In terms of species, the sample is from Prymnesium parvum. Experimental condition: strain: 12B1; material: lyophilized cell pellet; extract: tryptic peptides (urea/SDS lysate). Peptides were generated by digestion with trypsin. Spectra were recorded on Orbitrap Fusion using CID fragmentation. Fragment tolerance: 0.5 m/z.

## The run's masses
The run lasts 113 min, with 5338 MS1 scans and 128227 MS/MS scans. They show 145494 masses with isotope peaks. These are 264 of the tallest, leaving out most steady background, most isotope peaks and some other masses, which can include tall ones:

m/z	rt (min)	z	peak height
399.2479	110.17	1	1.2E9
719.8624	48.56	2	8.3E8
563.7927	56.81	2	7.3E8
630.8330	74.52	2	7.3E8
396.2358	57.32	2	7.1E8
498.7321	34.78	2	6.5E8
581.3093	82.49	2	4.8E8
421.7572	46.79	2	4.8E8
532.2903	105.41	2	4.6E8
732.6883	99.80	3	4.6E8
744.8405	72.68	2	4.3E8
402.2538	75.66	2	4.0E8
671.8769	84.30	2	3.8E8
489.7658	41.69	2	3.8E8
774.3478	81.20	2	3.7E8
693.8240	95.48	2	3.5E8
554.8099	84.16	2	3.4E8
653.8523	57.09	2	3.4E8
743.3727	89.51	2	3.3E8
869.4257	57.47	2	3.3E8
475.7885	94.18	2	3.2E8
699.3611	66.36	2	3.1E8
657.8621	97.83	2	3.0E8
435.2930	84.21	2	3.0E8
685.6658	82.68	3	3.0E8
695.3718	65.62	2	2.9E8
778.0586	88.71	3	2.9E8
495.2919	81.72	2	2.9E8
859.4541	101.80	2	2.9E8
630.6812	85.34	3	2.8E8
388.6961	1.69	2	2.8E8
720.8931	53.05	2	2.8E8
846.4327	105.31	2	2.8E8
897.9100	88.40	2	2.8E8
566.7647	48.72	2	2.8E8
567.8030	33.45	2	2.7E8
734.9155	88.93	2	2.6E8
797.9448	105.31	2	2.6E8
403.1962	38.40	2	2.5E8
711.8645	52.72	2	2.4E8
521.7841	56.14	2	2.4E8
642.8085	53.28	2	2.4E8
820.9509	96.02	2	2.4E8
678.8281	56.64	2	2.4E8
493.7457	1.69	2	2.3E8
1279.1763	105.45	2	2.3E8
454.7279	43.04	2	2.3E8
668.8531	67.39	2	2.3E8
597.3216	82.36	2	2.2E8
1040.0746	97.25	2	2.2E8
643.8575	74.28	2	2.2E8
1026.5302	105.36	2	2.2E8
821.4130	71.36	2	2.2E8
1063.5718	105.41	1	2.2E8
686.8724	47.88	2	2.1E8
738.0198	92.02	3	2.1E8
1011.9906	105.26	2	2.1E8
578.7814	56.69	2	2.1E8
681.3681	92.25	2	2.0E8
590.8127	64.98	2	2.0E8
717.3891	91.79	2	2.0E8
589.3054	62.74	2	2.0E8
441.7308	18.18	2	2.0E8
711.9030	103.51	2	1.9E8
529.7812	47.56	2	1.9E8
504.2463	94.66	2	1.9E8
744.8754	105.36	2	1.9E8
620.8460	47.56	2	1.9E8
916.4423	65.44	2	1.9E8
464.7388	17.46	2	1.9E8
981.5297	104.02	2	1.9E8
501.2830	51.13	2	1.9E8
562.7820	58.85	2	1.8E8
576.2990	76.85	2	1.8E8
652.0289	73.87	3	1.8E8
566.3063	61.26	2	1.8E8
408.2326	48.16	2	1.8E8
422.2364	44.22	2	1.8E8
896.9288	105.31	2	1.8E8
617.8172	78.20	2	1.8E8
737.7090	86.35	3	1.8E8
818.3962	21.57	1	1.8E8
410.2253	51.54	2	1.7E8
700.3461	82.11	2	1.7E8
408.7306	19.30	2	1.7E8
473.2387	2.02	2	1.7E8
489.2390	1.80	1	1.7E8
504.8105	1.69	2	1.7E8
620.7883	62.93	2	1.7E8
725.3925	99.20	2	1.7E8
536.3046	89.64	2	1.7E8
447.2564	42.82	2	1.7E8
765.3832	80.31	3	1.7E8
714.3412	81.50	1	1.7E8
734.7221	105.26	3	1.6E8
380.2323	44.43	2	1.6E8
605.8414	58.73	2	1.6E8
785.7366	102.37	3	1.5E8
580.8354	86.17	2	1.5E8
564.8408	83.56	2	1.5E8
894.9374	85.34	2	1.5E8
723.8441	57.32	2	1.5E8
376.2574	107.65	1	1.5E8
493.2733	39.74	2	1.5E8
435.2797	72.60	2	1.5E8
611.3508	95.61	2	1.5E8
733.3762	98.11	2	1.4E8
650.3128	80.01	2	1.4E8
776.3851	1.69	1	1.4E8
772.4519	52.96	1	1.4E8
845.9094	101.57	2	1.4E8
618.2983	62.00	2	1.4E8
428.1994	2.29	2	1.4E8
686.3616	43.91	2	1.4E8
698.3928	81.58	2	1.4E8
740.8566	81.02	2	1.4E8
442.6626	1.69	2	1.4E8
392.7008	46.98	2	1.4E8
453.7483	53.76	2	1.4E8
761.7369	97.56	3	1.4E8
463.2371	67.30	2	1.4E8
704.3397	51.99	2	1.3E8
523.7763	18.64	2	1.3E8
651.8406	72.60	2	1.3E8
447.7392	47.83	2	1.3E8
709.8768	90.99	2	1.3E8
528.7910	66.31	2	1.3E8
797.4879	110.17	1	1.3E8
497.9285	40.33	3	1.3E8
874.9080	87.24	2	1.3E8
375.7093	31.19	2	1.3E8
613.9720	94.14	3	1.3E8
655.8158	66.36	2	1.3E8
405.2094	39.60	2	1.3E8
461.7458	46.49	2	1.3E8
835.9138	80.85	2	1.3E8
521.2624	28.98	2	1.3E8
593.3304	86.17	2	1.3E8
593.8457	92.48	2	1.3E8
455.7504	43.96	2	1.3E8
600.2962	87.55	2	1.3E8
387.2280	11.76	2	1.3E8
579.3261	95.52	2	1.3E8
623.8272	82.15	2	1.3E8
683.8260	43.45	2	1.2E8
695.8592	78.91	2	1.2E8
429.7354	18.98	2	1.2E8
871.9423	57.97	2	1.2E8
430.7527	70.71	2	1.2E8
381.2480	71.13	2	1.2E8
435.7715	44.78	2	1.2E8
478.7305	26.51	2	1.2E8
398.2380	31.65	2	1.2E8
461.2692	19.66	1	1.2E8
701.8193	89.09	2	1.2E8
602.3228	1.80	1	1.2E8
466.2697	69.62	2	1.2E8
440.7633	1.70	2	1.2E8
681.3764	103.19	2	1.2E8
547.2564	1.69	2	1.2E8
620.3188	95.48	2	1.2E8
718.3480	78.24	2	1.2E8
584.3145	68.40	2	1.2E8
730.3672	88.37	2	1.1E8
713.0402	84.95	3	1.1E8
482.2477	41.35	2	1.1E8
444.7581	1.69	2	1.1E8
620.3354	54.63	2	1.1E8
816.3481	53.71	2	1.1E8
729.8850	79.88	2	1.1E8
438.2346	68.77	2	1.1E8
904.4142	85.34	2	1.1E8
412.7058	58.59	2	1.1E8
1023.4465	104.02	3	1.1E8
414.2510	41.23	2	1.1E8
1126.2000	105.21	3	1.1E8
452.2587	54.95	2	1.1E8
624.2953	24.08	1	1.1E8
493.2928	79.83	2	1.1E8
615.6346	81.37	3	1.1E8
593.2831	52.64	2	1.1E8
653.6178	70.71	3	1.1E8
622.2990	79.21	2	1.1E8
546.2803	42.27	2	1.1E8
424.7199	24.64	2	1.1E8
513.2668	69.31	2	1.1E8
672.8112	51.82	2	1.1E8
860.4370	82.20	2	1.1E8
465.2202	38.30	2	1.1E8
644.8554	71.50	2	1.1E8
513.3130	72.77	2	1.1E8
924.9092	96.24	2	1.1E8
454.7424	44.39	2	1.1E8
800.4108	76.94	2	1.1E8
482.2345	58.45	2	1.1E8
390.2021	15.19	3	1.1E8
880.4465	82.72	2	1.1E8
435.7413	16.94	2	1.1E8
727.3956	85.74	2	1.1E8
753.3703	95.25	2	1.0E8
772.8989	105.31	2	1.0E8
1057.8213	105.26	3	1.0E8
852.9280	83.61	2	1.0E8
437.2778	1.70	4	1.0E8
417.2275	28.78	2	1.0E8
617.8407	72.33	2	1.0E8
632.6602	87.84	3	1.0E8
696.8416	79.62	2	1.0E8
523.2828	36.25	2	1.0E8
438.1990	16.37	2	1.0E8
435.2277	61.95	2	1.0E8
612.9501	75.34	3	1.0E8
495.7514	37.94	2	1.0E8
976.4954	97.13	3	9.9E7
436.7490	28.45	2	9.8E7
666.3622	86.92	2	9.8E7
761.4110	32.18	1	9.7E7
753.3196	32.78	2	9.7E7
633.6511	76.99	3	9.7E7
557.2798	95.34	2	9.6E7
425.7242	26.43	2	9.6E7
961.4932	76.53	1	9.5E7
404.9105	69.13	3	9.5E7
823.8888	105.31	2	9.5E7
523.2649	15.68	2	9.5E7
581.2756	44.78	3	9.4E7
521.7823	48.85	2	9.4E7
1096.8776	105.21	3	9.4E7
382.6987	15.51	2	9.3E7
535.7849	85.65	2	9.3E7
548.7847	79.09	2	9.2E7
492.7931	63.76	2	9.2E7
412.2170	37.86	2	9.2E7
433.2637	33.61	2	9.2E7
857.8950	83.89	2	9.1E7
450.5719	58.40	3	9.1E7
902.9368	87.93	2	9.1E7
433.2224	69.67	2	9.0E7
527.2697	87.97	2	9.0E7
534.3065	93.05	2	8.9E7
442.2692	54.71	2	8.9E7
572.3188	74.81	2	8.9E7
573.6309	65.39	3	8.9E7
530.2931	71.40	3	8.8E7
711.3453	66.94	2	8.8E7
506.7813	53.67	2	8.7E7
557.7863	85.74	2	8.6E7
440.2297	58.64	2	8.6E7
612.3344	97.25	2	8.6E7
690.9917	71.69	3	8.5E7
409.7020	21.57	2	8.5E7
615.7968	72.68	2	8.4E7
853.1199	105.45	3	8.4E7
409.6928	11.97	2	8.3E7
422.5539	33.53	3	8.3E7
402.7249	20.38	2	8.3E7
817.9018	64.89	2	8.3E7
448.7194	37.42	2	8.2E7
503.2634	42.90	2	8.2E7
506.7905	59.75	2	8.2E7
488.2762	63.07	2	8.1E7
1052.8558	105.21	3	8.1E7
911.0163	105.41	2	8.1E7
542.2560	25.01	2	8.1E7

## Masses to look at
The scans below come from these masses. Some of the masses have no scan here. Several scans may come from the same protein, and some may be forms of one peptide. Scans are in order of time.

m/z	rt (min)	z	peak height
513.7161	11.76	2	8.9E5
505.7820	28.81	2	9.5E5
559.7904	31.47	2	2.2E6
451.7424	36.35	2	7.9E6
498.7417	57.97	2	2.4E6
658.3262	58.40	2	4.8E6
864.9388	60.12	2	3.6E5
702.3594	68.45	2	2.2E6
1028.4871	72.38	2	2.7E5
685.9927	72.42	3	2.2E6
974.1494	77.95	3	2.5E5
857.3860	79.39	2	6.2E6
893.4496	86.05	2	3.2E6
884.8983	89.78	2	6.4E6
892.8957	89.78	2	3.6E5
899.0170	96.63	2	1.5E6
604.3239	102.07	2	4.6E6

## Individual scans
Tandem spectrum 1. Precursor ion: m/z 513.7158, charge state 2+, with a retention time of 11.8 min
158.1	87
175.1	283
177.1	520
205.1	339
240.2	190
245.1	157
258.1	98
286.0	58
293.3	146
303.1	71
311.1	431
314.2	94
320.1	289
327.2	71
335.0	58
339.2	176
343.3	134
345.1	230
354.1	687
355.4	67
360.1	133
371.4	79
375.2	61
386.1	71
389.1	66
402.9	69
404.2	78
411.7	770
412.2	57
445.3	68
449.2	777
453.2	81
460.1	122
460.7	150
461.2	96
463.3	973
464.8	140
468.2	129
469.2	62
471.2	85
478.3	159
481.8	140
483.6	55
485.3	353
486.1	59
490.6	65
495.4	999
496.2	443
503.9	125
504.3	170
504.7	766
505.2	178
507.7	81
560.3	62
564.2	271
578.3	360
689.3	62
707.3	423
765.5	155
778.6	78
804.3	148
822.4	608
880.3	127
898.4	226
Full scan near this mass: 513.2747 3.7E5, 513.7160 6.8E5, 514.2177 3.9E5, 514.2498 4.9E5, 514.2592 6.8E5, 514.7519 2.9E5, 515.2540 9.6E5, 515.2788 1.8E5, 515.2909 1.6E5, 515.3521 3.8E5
Ions assigned: 177.1 = a2; 205.1 = b2; 320.1 = b3; 354.1 = y5^2+; 411.7 = y6^2+; 445.3 = y3-H2O; 449.2 = b4; 463.3 = y3; 485.3 = y7^2+; 504.7 = precursor-H2O^2+; 560.3 = y4-H2O; 564.2 = b5; 578.3 = y4; 689.3 = y5-H2O; 707.3 = y5; 822.4 = y6; 880.3 = b7
Candidate: GFDEDC[Carbamidomethyl]RK (secure)
From: Glutathione-disulfide reductase (AB1Y20_006592, A0AB34J089)

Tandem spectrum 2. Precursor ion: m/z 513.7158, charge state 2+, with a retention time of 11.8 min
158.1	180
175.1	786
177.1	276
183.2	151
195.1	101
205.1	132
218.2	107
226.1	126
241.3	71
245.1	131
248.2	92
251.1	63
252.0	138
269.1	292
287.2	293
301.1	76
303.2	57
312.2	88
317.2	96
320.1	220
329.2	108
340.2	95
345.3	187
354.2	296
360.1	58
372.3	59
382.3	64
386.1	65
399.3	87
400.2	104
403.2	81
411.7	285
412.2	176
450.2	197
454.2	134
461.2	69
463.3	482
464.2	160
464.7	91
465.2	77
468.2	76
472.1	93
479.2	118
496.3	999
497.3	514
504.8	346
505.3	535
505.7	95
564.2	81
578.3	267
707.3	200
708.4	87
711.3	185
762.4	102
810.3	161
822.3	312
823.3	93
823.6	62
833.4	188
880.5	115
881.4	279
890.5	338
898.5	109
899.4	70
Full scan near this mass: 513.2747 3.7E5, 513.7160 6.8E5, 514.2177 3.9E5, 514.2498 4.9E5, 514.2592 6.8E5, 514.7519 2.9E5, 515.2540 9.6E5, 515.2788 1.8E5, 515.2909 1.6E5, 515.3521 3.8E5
The same precursor as scan 1 and at about the same time. Shared peaks include scan 1's b3, b5, y3, y4, y5, y5^2+, y6 and y6^2+.
Ions assigned: 177.1 = a2; 205.1 = b2; 303.2 = y2; 320.1 = b3; 354.2 = y5^2+; 411.7 = y6^2+; 463.3 = y3; 464.2 = y3 isotope; 504.8 = precursor-H2O^2+; 564.2 = b5; 578.3 = y4; 707.3 = y5; 708.4 = y5 isotope; 822.3 = y6; 823.3 = y6 isotope
Candidate: GFDEDC[Carbamidomethyl]RK (secure)
From: Glutathione-disulfide reductase (AB1Y20_006592, A0AB34J089)

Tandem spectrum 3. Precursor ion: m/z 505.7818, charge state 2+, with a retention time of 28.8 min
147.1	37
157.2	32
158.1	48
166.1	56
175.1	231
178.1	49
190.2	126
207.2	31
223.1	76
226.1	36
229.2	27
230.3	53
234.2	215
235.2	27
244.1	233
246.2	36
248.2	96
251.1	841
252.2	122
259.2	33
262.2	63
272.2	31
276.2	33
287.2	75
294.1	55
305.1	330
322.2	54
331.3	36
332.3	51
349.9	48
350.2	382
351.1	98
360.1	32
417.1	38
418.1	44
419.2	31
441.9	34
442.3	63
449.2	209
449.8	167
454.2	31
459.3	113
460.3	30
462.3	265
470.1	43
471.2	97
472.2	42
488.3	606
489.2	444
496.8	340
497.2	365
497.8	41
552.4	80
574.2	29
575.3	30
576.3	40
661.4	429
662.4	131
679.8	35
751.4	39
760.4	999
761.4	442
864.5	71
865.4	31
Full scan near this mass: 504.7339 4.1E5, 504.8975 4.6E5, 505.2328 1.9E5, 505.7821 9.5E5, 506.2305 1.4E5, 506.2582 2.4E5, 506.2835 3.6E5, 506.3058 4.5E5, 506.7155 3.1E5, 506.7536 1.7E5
Ions assigned: 147.1 = y1; 223.1 = a2; 234.2 = b2-NH3; 251.1 = b2; 305.1 = b6^2+; 322.2 = a3; 331.3 = y3; 332.3 = b3-H2O; 350.2 = b3; 351.1 = b3 isotope; 442.3 = y5-NH3; 449.2 = y9^2+; 459.3 = y5; 460.3 = y5 isotope; 497.2 = precursor-H2O^2+; 552.4 = b5; 574.2 = y6; 661.4 = y7; 662.4 = y7 isotope; 751.4 = b8; 760.4 = y8; 761.4 = y8 isotope; 864.5 = b9; 865.4 = b9 isotope
Candidate: LHVSDGAALK (secure)
From: Uncharacterized protein (AB1Y20_012121, A0AB34INM3)

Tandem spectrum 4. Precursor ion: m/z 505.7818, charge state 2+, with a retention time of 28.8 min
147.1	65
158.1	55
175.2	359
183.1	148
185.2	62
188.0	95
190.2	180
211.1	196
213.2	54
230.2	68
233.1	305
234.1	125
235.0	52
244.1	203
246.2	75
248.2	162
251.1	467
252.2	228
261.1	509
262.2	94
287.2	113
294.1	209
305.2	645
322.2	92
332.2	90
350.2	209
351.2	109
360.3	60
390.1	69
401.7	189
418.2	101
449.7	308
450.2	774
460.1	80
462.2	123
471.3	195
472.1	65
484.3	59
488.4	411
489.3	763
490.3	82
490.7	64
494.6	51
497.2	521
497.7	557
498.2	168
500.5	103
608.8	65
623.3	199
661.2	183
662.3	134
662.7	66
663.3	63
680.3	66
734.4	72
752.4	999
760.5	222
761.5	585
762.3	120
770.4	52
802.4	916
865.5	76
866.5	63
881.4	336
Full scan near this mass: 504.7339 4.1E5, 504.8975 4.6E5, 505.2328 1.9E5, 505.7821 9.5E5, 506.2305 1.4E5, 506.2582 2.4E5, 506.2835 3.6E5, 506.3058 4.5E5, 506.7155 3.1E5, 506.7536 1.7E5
The same precursor as scan 3 and at about the same time. Recurring here: scan 3's b2, b3, b6^2+, y1, y7, y8 and y9^2+.
Ions assigned: 147.1 = y1; 230.2 = y5^2+; 233.1 = b2-H2O; 251.1 = b2; 305.2 = b6^2+; 322.2 = a3; 332.2 = b3-H2O; 350.2 = b3; 449.7 = y9^2+; 497.2 = precursor-H2O^2+; 497.7 = precursor-NH3^2+; 661.2 = y7; 680.3 = b7; 760.5 = y8
Candidate: LHVSDGAALK (secure)
From: Uncharacterized protein (AB1Y20_012121, A0AB34INM3)

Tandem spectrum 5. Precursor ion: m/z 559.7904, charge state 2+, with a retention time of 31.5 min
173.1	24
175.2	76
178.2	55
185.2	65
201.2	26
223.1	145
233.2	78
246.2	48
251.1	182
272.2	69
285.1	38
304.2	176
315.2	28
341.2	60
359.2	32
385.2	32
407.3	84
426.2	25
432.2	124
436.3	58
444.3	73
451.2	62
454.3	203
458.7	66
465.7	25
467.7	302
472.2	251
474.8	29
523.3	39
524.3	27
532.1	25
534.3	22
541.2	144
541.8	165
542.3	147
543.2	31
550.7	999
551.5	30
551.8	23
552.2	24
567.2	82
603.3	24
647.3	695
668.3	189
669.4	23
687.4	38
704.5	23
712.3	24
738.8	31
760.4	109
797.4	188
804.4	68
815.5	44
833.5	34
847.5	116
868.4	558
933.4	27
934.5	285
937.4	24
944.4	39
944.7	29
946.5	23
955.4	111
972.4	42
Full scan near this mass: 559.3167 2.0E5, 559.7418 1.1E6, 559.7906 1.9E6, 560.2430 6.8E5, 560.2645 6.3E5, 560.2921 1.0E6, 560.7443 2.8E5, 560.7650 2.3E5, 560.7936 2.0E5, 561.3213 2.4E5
Ions assigned: 175.2 = y1; 185.2 = b2; 272.2 = b3; 304.2 = y2; 341.2 = b4-H2O; 359.2 = b4; 432.2 = y3; 444.3 = a5; 454.3 = b5-H2O; 467.7 = y8^2+; 472.2 = b5; 541.2 = b6-H2O; 542.3 = y4-H2O; 550.7 = precursor-H2O^2+; 647.3 = y5; 687.4 = b7; 760.4 = y6; 797.4 = b8-H2O; 815.5 = b8; 847.5 = y7; 934.5 = y8
Candidate: ALSSLSQQER (secure)
From: Uncharacterized protein (AB1Y20_012121, A0AB34INM3)

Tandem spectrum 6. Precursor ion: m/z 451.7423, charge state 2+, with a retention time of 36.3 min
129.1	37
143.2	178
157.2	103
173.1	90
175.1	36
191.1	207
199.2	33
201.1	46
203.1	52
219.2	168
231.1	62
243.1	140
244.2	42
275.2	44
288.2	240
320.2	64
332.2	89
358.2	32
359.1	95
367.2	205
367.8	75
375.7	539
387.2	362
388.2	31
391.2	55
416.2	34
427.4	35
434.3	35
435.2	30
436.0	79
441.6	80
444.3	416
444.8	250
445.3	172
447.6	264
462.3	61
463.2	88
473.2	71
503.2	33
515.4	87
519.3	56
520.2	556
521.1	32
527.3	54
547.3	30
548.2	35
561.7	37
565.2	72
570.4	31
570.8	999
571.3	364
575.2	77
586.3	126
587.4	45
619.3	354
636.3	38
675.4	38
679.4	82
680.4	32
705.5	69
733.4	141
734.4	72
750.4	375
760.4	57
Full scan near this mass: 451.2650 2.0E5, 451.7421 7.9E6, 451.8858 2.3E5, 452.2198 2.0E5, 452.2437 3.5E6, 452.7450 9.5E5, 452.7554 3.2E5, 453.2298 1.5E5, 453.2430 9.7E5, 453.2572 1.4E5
Ions assigned: nothing assigned
Candidate: no peptide assigned

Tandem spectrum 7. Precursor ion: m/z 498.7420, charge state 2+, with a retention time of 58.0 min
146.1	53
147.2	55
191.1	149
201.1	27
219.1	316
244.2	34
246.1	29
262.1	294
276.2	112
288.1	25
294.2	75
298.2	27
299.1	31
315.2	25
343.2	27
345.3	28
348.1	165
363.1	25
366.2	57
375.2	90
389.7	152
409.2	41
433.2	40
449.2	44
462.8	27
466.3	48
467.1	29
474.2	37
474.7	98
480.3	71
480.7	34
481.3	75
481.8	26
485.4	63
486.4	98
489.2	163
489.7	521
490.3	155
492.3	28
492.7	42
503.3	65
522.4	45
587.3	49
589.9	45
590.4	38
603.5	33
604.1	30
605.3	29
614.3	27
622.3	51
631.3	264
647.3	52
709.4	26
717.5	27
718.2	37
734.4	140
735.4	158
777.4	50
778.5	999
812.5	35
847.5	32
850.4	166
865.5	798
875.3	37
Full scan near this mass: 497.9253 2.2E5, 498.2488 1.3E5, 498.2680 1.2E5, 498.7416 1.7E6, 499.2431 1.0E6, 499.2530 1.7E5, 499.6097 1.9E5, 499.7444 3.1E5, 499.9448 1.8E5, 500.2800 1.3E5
Ions assigned: 147.2 = y1; 191.1 = a2; 201.1 = b2-H2O; 219.1 = b2; 244.2 = y2-H2O; 262.1 = y2; 348.1 = b3-H2O; 366.2 = b3; 375.2 = y3; 389.7 = y6^2+; 466.3 = a4; 489.7 = precursor-H2O^2+; 503.3 = y4; 614.3 = y5-NH3; 622.3 = b5; 631.3 = y5; 735.4 = b6; 778.5 = y6; 847.5 = y7-H2O; 850.4 = b7; 865.5 = y7
Candidate: MSFQQLDK (secure)
From: Uncharacterized protein (AB1Y20_000912, A0AB34K6R1)

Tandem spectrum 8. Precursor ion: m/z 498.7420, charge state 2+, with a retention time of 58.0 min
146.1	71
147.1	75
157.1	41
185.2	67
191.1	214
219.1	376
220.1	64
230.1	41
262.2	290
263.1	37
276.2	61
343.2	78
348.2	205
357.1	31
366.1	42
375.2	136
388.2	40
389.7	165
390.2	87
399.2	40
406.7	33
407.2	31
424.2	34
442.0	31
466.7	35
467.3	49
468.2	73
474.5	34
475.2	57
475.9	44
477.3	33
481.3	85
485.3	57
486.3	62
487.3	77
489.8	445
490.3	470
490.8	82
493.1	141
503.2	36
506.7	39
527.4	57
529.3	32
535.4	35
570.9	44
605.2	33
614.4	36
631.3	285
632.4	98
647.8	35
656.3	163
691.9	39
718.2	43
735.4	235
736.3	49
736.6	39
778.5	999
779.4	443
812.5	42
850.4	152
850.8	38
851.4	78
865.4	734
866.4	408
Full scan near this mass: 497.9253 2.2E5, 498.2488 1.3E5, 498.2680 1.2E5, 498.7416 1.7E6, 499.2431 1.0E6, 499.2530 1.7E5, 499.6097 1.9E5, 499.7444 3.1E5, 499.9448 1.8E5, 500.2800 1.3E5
The same precursor as scan 7 and at about the same time. Recurring here: that scan's b7, y1, y2, y3, y5, y6, y6^2+ and y7.
Ions assigned: 147.1 = y1; 191.1 = a2; 219.1 = b2; 262.2 = y2; 348.2 = b3-H2O; 366.1 = b3; 375.2 = y3; 389.7 = y6^2+; 477.3 = b4-NH3; 485.3 = y4-H2O; 486.3 = y4-NH3; 489.8 = precursor-H2O^2+; 605.2 = b5-NH3; 614.4 = y5-NH3; 631.3 = y5; 632.4 = y5 isotope; 718.2 = b6-NH3; 735.4 = b6; 736.3 = b6 isotope; 778.5 = y6; 779.4 = y6 isotope; 850.4 = b7; 865.4 = y7; 866.4 = y7 isotope
Candidate: MSFQQLDK (secure)
From: Uncharacterized protein (AB1Y20_000912, A0AB34K6R1)

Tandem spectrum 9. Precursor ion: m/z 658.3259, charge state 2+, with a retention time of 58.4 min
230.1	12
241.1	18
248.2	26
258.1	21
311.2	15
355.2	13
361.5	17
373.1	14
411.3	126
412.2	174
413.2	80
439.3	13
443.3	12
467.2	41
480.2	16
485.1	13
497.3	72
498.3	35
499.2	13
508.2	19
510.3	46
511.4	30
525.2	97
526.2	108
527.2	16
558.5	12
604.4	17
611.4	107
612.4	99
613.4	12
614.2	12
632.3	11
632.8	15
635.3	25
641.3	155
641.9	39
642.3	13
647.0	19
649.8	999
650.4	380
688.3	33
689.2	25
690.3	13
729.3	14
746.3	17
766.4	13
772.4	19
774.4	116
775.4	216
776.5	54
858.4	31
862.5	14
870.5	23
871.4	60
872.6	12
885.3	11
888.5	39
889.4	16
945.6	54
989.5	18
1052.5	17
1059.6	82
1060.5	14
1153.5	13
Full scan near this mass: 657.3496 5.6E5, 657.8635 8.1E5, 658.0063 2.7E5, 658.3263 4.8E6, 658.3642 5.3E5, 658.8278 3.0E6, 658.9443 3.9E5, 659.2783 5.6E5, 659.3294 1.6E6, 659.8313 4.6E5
Ions assigned: 248.2 = y2; 258.1 = b2; 411.3 = y3 or b4-H2O; 412.2 = b4-NH3; 510.3 = y4; 525.2 = b5-NH3; 611.4 = y5; 688.3 = b6-NH3; 774.4 = y6; 870.5 = y7-NH3; 888.5 = b8-NH3; 889.4 = b8-NH3 isotope
Candidate: QENGLYTVYTK (secure)
From: Glutathione-disulfide reductase (AB1Y20_006592, A0AB34J089)

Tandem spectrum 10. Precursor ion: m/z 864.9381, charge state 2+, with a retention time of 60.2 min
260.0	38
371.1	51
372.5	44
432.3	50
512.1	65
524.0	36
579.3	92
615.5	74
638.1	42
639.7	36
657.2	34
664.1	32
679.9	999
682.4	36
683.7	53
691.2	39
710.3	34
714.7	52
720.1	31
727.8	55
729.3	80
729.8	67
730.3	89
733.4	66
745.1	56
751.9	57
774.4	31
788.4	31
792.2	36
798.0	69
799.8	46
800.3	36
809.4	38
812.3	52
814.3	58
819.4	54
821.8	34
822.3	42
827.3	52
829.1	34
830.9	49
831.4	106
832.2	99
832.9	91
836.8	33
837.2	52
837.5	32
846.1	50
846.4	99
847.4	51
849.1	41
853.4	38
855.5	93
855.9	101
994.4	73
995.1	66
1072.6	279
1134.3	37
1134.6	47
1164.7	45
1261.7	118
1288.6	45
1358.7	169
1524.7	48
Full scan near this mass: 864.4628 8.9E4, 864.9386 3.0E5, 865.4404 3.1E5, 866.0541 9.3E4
Ions assigned: 615.5 = y5; 679.9 = y12^2+; 855.9 = precursor-H2O^2+; 1164.7 = y10; 1261.7 = y11; 1358.7 = y12
Candidate: VAAEPPPPEPEPELTR (probable)
From: Uncharacterized protein (AB1Y20_008757, A0AB34IU49)

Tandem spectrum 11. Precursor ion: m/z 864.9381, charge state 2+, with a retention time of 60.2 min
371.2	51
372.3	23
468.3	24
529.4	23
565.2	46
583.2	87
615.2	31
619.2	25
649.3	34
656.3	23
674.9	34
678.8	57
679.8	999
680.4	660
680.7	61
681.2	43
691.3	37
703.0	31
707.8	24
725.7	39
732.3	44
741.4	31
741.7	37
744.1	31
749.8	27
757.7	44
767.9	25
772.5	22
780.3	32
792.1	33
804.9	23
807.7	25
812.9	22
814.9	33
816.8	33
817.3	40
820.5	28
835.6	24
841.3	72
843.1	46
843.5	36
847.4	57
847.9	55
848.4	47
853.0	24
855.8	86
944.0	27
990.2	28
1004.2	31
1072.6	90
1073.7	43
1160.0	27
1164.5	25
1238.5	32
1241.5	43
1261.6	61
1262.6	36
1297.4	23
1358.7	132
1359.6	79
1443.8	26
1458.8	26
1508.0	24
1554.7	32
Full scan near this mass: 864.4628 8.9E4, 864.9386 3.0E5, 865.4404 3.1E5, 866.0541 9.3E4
Same precursor as scan 10 and at about the same time. Shared peaks include that scan's y5, y10, y11, y12 and y12^2+.
Ions assigned: 468.3 = b5; 565.2 = b6; 583.2 = y10^2+; 615.2 = y5; 679.8 = y12^2+; 741.4 = b8-H2O; 841.3 = y7; 855.8 = precursor-H2O^2+; 1164.5 = y10; 1261.6 = y11; 1262.6 = y11 isotope; 1358.7 = y12; 1359.6 = y12 isotope; 1554.7 = b15
Candidate: VAAEPPPPEPEPELTR (secure)
From: Uncharacterized protein (AB1Y20_008757, A0AB34IU49)

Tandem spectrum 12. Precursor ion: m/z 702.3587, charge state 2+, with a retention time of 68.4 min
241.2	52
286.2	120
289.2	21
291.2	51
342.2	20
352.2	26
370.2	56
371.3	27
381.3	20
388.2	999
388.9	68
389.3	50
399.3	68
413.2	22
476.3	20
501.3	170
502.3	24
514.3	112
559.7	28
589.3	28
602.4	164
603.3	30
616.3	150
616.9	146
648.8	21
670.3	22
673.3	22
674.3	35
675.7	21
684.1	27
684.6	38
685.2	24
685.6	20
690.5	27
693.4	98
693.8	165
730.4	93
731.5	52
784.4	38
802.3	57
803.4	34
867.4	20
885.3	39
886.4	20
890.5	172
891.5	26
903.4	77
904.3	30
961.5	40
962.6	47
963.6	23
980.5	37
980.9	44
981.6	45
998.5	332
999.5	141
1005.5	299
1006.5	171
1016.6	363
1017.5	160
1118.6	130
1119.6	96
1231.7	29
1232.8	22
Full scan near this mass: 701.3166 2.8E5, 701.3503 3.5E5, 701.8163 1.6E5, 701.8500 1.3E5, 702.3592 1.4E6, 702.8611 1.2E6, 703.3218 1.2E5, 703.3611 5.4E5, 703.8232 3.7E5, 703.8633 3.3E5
Ions assigned: 286.2 = b3; 291.2 = y3; 370.2 = y4-H2O; 381.3 = b4-H2O; 388.2 = y4; 399.3 = b4; 501.3 = y5; 502.3 = y5 isotope; 514.3 = b5; 602.4 = y6; 603.3 = y6 isotope; 616.3 = y12^2+; 674.3 = b6; 693.4 = precursor-H2O^2+; 730.4 = y8; 784.4 = b8-H2O; 802.3 = b8; 803.4 = b8 isotope; 890.5 = y9; 891.5 = y9 isotope; 903.4 = b9; 904.3 = b9 isotope; 998.5 = b10-H2O; 999.5 = b10-H2O isotope; 1005.5 = y10; 1006.5 = y10 isotope; 1016.6 = b10; 1017.5 = b10 isotope; 1118.6 = y11; 1119.6 = y11 isotope; 1231.7 = y12; 1232.8 = y12 isotope
Candidate: TALLDC[Carbamidomethyl]GATLPSGK (secure)
From: Uncharacterized protein (AB1Y20_012121, A0AB34INM3)

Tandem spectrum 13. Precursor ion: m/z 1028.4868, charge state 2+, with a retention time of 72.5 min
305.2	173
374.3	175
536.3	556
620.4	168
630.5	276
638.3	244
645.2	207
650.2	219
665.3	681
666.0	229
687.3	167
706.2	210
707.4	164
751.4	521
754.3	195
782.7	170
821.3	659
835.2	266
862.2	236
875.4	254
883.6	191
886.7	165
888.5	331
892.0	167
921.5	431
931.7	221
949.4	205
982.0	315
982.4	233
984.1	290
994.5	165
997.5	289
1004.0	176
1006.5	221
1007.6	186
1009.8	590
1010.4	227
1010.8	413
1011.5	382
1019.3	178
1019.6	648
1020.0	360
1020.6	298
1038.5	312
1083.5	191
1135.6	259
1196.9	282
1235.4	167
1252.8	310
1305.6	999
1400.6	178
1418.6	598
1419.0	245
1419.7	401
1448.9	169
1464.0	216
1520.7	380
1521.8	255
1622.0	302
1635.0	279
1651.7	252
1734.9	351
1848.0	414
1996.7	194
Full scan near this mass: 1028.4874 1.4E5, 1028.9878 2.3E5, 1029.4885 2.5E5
Ions assigned: 305.2 = b3-H2O; 536.3 = y5; 620.4 = b6-H2O; 638.3 = b6; 665.3 = y6; 751.4 = b7; 821.3 = y8; 875.4 = y9-NH3; 921.5 = b9; 1006.5 = y10; 1019.6 = precursor-H2O^2+; 1135.6 = y11; 1305.6 = y13; 1418.6 = y14; 1520.7 = b15; 1521.8 = b15 isotope; 1651.7 = b16; 1848.0 = y18
Candidate: HANVTDLGLENAGVEMSGNK (secure)
From: Glutathione-disulfide reductase (AB1Y20_006592, A0AB34J089)

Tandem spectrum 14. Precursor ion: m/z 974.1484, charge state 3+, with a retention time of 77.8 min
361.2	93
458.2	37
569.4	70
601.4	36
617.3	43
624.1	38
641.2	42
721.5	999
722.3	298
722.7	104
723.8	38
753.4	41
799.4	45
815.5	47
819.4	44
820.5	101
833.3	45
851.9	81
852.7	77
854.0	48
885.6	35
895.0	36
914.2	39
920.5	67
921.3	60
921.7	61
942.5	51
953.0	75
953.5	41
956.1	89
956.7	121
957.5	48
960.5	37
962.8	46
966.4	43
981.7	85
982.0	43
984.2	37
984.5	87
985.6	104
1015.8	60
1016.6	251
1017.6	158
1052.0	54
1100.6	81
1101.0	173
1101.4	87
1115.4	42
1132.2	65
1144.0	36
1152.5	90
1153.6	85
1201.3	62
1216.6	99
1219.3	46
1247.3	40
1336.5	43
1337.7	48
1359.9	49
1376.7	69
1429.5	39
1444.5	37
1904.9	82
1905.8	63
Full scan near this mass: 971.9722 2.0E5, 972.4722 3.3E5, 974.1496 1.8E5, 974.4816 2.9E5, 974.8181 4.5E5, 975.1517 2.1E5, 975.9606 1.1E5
Ions assigned: 361.2 = y7^2+; 569.4 = b5; 721.5 = y7; 722.3 = y7 isotope; 820.5 = y8; 920.5 = y19^2+; 953.0 = b19^2+; 966.4 = b9-H2O; 984.5 = b9; 1016.6 = y10; 1017.6 = y10 isotope; 1100.6 = b22^2+; 1152.5 = b11; 1216.6 = y12; 1904.9 = b19; 1905.8 = b19 isotope
Candidate: LTPEQPC[Carbamidomethyl]SAPAPSPEAAEAPVVPPPPTGR (probable)
From: Uncharacterized protein (AB1Y20_008757, A0AB34IU49)

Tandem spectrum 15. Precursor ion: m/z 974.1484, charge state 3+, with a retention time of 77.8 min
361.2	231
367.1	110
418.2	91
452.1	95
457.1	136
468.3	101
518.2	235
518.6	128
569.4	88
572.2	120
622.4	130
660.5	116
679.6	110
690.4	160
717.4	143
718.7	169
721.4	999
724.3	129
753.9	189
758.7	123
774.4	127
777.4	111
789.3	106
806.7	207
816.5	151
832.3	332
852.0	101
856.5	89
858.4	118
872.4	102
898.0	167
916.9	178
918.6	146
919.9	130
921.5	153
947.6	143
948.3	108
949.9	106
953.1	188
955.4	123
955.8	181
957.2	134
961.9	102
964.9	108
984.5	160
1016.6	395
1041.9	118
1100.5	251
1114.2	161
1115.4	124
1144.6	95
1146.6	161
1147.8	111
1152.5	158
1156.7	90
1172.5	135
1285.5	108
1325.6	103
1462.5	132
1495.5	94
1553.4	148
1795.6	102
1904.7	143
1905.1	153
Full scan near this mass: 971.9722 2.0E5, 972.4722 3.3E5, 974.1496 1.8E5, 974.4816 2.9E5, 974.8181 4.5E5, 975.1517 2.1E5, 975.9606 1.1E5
Same precursor as scan 14 and at about the same time. The peaks in common include scan 14's b9, b11, b19, b19^2+, b22^2+, y7, y7^2+ and y10.
Ions assigned: 361.2 = y7^2+; 569.4 = b5; 717.4 = b14^2+; 721.4 = y7; 953.1 = b19^2+; 984.5 = b9; 1016.6 = y10; 1100.5 = b22^2+; 1152.5 = b11; 1904.7 = b19
Candidate: LTPEQPC[Carbamidomethyl]SAPAPSPEAAEAPVVPPPPTGR (probable)
From: Uncharacterized protein (AB1Y20_008757, A0AB34IU49)

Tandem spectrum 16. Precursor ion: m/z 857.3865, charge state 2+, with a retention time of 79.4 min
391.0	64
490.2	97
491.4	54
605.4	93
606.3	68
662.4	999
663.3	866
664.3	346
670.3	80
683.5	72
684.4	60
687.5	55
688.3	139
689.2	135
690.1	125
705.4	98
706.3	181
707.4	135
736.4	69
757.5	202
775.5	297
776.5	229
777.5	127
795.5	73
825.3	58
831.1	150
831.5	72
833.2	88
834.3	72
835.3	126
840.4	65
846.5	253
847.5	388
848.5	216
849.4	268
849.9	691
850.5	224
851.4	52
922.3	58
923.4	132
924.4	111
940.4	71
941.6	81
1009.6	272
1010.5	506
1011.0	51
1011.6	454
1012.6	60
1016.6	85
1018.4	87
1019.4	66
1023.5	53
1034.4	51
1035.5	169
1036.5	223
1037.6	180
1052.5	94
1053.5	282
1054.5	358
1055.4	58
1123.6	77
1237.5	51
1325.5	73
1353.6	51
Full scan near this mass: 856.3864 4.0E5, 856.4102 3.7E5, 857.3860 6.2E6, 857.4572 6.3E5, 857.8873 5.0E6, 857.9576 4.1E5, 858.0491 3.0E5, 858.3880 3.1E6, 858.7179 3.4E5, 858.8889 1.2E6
Ions assigned: 490.2 = y4; 605.4 = y5; 662.4 = y6; 687.5 = b6-H2O; 688.3 = b6-NH3; 705.4 = b6; 757.5 = y7-H2O; 775.5 = y7; 840.4 = a7; 846.5 = y8; 922.3 = b8-NH3; 1009.6 = y9; 1034.4 = b9-H2O; 1035.5 = b9-NH3; 1052.5 = b9
Candidate: TTC[Carbamidomethyl]DNIYAIGDVTDR (secure)
From: Glutathione-disulfide reductase (AB1Y20_006592, A0AB34J089)

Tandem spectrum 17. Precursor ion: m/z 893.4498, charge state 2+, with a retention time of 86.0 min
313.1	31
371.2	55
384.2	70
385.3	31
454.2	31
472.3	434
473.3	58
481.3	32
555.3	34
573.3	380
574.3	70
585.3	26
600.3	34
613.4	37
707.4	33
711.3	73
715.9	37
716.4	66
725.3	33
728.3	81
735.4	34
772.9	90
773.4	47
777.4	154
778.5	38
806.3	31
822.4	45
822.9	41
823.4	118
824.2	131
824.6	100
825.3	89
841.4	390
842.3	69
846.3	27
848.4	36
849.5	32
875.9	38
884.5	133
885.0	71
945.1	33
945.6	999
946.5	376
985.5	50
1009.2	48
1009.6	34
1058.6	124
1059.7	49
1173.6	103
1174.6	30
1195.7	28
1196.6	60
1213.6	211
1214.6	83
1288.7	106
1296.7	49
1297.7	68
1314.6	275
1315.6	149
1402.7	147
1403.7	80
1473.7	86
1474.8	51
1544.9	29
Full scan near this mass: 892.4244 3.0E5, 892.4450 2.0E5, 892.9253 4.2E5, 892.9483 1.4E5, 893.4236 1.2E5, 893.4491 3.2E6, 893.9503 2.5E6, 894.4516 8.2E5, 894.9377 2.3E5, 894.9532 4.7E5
Ions assigned: 313.1 = b4; 384.2 = b5; 454.2 = y4-H2O; 472.3 = y4; 481.3 = b6-NH3; 555.3 = y5-H2O; 573.3 = y5; 574.3 = y5 isotope; 585.3 = a7; 613.4 = b7; 711.3 = b8-NH3; 728.3 = b8; 772.9 = y15^2+; 777.4 = y7; 778.5 = y7 isotope; 822.4 = y16^2+; 823.4 = b9-H2O; 841.4 = b9; 842.3 = b9 isotope; 848.4 = y8; 884.5 = precursor-H2O^2+; 945.6 = y9; 946.5 = y9 isotope; 1009.6 = b11; 1058.6 = y10; 1059.7 = y10 isotope; 1173.6 = y11; 1174.6 = y11 isotope; 1195.7 = b13-H2O; 1196.6 = b13-NH3; 1213.6 = b13; 1214.6 = b13 isotope; 1288.7 = y12; 1296.7 = b14-H2O; 1297.7 = b14-NH3; 1314.6 = b14; 1315.6 = b14 isotope; 1402.7 = y13; 1403.7 = y13 isotope; 1473.7 = y14; 1474.8 = y14 isotope; 1544.9 = y15
Candidate: AAVAANDDLPAGFTPLDK (secure)
From: Uncharacterized protein (AB1Y20_012121, A0AB34INM3)

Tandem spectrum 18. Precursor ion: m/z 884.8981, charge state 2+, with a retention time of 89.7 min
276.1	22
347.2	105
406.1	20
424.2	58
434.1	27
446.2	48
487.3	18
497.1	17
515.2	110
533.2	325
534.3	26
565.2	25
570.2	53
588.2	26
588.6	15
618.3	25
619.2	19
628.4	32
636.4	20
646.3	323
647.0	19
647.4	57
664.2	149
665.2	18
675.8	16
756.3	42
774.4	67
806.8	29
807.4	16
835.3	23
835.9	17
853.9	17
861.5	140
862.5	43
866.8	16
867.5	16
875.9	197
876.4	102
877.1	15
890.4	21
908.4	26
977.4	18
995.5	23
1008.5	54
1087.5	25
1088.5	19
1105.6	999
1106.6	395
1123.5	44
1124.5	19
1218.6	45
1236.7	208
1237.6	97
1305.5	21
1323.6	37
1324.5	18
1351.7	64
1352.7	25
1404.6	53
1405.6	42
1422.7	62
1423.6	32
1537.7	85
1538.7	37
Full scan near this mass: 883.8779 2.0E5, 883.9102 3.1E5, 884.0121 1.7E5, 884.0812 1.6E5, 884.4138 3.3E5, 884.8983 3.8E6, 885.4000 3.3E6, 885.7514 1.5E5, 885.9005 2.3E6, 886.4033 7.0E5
Ions assigned: 347.2 = y3; 446.2 = y4; 515.2 = b5-H2O; 533.2 = b5 or y5; 628.4 = y6-H2O; 636.4 = a6; 646.3 = b6-H2O or y6; 664.2 = b6; 665.2 = b6 isotope; 774.4 = y7; 806.8 = y14^2+; 861.5 = y8; 862.5 = y8 isotope; 875.9 = precursor-H2O^2+; 890.4 = b8-H2O; 908.4 = b8; 977.4 = b9-H2O; 995.5 = b9; 1008.5 = y9; 1087.5 = y10-H2O; 1088.5 = y10-H2O isotope; 1105.6 = y10; 1106.6 = y10 isotope; 1123.5 = b10; 1124.5 = b10 isotope; 1236.7 = y11; 1237.6 = y11 isotope; 1305.5 = b12-H2O; 1323.6 = b12; 1324.5 = b12 isotope; 1351.7 = y12; 1352.7 = y12 isotope; 1404.6 = b13-H2O; 1422.7 = b13; 1423.6 = b13 isotope; 1537.7 = b14; 1538.7 = b14 isotope
Candidate: VGTC[Carbamidomethyl]DMPFSQLSVDGR (secure)
From: Glutathione-disulfide reductase (AB1Y20_006592, A0AB34J089)

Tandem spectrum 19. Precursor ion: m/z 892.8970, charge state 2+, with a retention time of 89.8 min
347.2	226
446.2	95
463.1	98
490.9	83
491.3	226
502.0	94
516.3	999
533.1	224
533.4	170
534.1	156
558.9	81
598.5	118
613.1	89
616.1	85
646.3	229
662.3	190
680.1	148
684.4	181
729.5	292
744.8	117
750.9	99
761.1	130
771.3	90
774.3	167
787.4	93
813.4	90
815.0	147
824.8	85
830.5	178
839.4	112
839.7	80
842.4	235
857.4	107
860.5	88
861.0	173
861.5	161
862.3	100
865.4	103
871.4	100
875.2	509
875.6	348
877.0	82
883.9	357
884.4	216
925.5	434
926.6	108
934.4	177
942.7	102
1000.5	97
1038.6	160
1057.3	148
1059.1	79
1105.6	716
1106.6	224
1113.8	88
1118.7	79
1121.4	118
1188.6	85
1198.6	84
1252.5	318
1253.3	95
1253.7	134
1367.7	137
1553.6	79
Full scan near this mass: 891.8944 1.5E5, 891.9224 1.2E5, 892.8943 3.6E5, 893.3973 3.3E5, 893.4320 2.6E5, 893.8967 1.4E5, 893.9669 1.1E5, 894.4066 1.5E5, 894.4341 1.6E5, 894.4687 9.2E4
Compared with scan 18, this peptide measures about 16.00 Da heavier. The peaks in common include scan 18's y3, y4, y7, y8 and y10. Shifted by that mass, divided by the ion's charge: scan 18's b6 to 680.1, b14 to 1553.6, y11 to 1252.5, y12 to 1367.7, y14^2+ to 815.0.
Ions assigned: 347.2 = y3; 446.2 = y4; 533.1 = b5 or y5; 646.3 = y6; 662.3 = b6-H2O; 680.1 = b6; 684.4 = y12^2+; 774.3 = y7; 815.0 = y14^2+; 861.5 = y8; 862.3 = y8 isotope; 883.9 = precursor-H2O^2+; 1105.6 = y10; 1106.6 = y10 isotope; 1121.4 = b10-H2O; 1252.5 = y11; 1367.7 = y12; 1553.6 = b14
Candidate: VGTC[Carbamidomethyl]DM[Oxidation]PFSQLSVDGR (secure)
From: Glutathione-disulfide reductase (AB1Y20_006592, A0AB34J089)

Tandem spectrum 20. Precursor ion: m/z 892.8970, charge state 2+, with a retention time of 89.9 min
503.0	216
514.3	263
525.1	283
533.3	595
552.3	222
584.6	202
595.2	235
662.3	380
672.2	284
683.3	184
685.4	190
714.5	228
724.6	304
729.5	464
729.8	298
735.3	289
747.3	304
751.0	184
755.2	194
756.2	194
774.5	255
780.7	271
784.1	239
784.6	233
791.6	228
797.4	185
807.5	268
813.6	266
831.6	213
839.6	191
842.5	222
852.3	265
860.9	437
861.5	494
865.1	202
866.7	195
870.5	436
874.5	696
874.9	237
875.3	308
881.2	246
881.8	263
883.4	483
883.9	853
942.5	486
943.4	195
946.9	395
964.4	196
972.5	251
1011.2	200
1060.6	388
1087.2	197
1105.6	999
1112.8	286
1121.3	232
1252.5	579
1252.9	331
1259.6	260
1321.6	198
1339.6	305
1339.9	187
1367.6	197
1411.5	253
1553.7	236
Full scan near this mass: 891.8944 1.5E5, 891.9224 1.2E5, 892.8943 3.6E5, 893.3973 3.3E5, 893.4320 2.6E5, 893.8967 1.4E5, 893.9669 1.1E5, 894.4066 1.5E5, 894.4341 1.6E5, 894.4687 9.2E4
The same precursor as scan 19 and at about the same time. The peaks in common include scan 19's b14, y7, y8, y10 and y12.
Ions assigned: 533.3 = y5 or b5; 662.3 = b6-H2O; 774.5 = y7; 861.5 = y8; 883.9 = precursor-H2O^2+; 1105.6 = y10; 1252.5 = b11 or y11; 1321.6 = b12-H2O; 1339.6 = b12; 1367.6 = y12; 1553.7 = b14
Candidate: VGTC[Carbamidomethyl]DM[Oxidation]PFSQLSVDGR (secure)
From: Glutathione-disulfide reductase (AB1Y20_006592, A0AB34J089)

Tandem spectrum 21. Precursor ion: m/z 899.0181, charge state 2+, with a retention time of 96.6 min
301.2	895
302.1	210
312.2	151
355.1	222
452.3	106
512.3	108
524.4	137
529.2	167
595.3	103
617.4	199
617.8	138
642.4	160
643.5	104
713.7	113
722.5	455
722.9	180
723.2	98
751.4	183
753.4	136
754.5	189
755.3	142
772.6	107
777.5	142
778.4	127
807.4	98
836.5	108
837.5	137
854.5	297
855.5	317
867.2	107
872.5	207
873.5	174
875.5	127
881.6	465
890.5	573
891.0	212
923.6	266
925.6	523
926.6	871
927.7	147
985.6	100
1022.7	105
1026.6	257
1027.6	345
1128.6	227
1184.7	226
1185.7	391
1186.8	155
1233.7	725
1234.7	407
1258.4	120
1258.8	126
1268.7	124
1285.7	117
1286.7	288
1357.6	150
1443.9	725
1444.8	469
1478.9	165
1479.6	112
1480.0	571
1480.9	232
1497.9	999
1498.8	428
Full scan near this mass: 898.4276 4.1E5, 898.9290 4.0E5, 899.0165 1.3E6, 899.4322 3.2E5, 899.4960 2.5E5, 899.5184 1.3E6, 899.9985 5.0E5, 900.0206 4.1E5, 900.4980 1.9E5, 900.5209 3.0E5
Ions assigned: 301.2 = y3; 512.3 = b5; 529.2 = y5; 595.3 = b6-H2O; 642.4 = y6; 753.4 = b8-H2O; 854.5 = b9-H2O; 872.5 = b9; 925.6 = y9; 1026.6 = y10; 1184.7 = y12; 1268.7 = b13; 1285.7 = y13; 1478.9 = b15-H2O
Candidate: TILIATGTTPSVIDIPGK (probable)
From: Glutathione-disulfide reductase (AB1Y20_006592, A0AB34J089)

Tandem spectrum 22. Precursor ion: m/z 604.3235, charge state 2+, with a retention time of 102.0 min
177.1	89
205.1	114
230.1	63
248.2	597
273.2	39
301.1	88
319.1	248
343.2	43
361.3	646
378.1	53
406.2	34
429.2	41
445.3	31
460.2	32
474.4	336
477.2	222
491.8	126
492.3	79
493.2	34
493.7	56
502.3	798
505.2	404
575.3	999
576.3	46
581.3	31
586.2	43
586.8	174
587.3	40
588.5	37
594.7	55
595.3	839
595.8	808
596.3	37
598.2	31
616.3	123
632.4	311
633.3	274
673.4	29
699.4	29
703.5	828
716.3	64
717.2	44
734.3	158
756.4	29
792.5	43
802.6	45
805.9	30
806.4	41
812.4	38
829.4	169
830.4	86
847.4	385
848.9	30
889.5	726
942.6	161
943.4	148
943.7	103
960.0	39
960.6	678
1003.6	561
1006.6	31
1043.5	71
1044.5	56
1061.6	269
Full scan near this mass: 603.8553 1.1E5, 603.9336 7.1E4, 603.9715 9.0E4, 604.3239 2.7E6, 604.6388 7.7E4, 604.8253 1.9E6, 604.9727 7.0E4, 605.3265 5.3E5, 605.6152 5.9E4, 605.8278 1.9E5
Ions assigned: 177.1 = a2; 205.1 = b2; 230.1 = y2-H2O; 248.2 = y2; 301.1 = b3-H2O; 319.1 = b3; 361.3 = y3; 445.3 = y7^2+; 474.4 = y4; 477.2 = a4; 502.3 = y8^2+; 505.2 = b4; 575.3 = y5; 576.3 = y5 isotope; 595.3 = precursor-H2O^2+; 616.3 = b5-NH3; 633.3 = b5; 703.5 = y6; 716.3 = b6-H2O; 734.3 = b6; 829.4 = b7-H2O; 847.4 = b7; 889.5 = y7; 942.6 = b8-H2O; 960.6 = b8; 1003.6 = y8; 1043.5 = b9-H2O; 1061.6 = b9
Candidate: GFNWQTLITK (secure)
From: Glutathione-disulfide reductase (AB1Y20_006592, A0AB34J089)

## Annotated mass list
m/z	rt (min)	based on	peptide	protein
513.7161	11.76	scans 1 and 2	GFDEDC[Carbamidomethyl]RK	Glutathione-disulfide reductase (A0AB34J089)
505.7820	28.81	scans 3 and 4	LHVSDGAALK	Uncharacterized protein (A0AB34INM3)
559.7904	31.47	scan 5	ALSSLSQQER	Uncharacterized protein (A0AB34INM3)
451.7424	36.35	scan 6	no label	-
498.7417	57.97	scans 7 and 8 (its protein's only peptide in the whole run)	MSFQQLDK	Uncharacterized protein (A0AB34K6R1) (rests on one peptide)
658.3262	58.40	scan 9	QENGLYTVYTK	Glutathione-disulfide reductase (A0AB34J089)
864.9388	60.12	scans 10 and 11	VAAEPPPPEPEPELTR	Uncharacterized protein (A0AB34IU49)
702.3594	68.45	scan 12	TALLDC[Carbamidomethyl]GATLPSGK	Uncharacterized protein (A0AB34INM3)
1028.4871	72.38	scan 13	HANVTDLGLENAGVEMSGNK	Glutathione-disulfide reductase (A0AB34J089)
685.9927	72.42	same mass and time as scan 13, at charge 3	HANVTDLGLENAGVEMSGNK	Glutathione-disulfide reductase (A0AB34J089)
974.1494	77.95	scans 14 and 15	LTPEQPC[Carbamidomethyl]SAPAPSPEAAEAPVVPPPPTGR	Uncharacterized protein (A0AB34IU49)
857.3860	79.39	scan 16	TTC[Carbamidomethyl]DNIYAIGDVTDR	Glutathione-disulfide reductase (A0AB34J089)
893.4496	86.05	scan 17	AAVAANDDLPAGFTPLDK	Uncharacterized protein (A0AB34INM3)
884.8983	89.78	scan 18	VGTC[Carbamidomethyl]DMPFSQLSVDGR	Glutathione-disulfide reductase (A0AB34J089)
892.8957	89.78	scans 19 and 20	VGTC[Carbamidomethyl]DM[Oxidation]PFSQLSVDGR	Glutathione-disulfide reductase (A0AB34J089)
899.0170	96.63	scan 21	TILIATGTTPSVIDIPGK	Glutathione-disulfide reductase (A0AB34J089)
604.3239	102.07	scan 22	GFNWQTLITK	Glutathione-disulfide reductase (A0AB34J089)

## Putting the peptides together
- Scans 1, 2, 9, 13, 16, 18, 19, 20, 21 and 22: 7 peptides of Glutathione-disulfide reductase (AB1Y20_006592, A0AB34J089). These scans cover residues 32-47, 97-106, 157-174, 228-235, 261-271, 293-312 and 321-335 of its 498 residues.
- Scans 3, 4, 5, 12 and 17: 4 peptides of Uncharacterized protein (AB1Y20_012121, A0AB34INM3). These scans cover residues 74-83, 118-131, 219-228 and 294-311 of its 407 residues.
- Scans 10, 11, 14 and 15: 2 peptides of Uncharacterized protein (AB1Y20_008757, A0AB34IU49). These scans cover residues 58-86 and 146-161 of its 191 residues.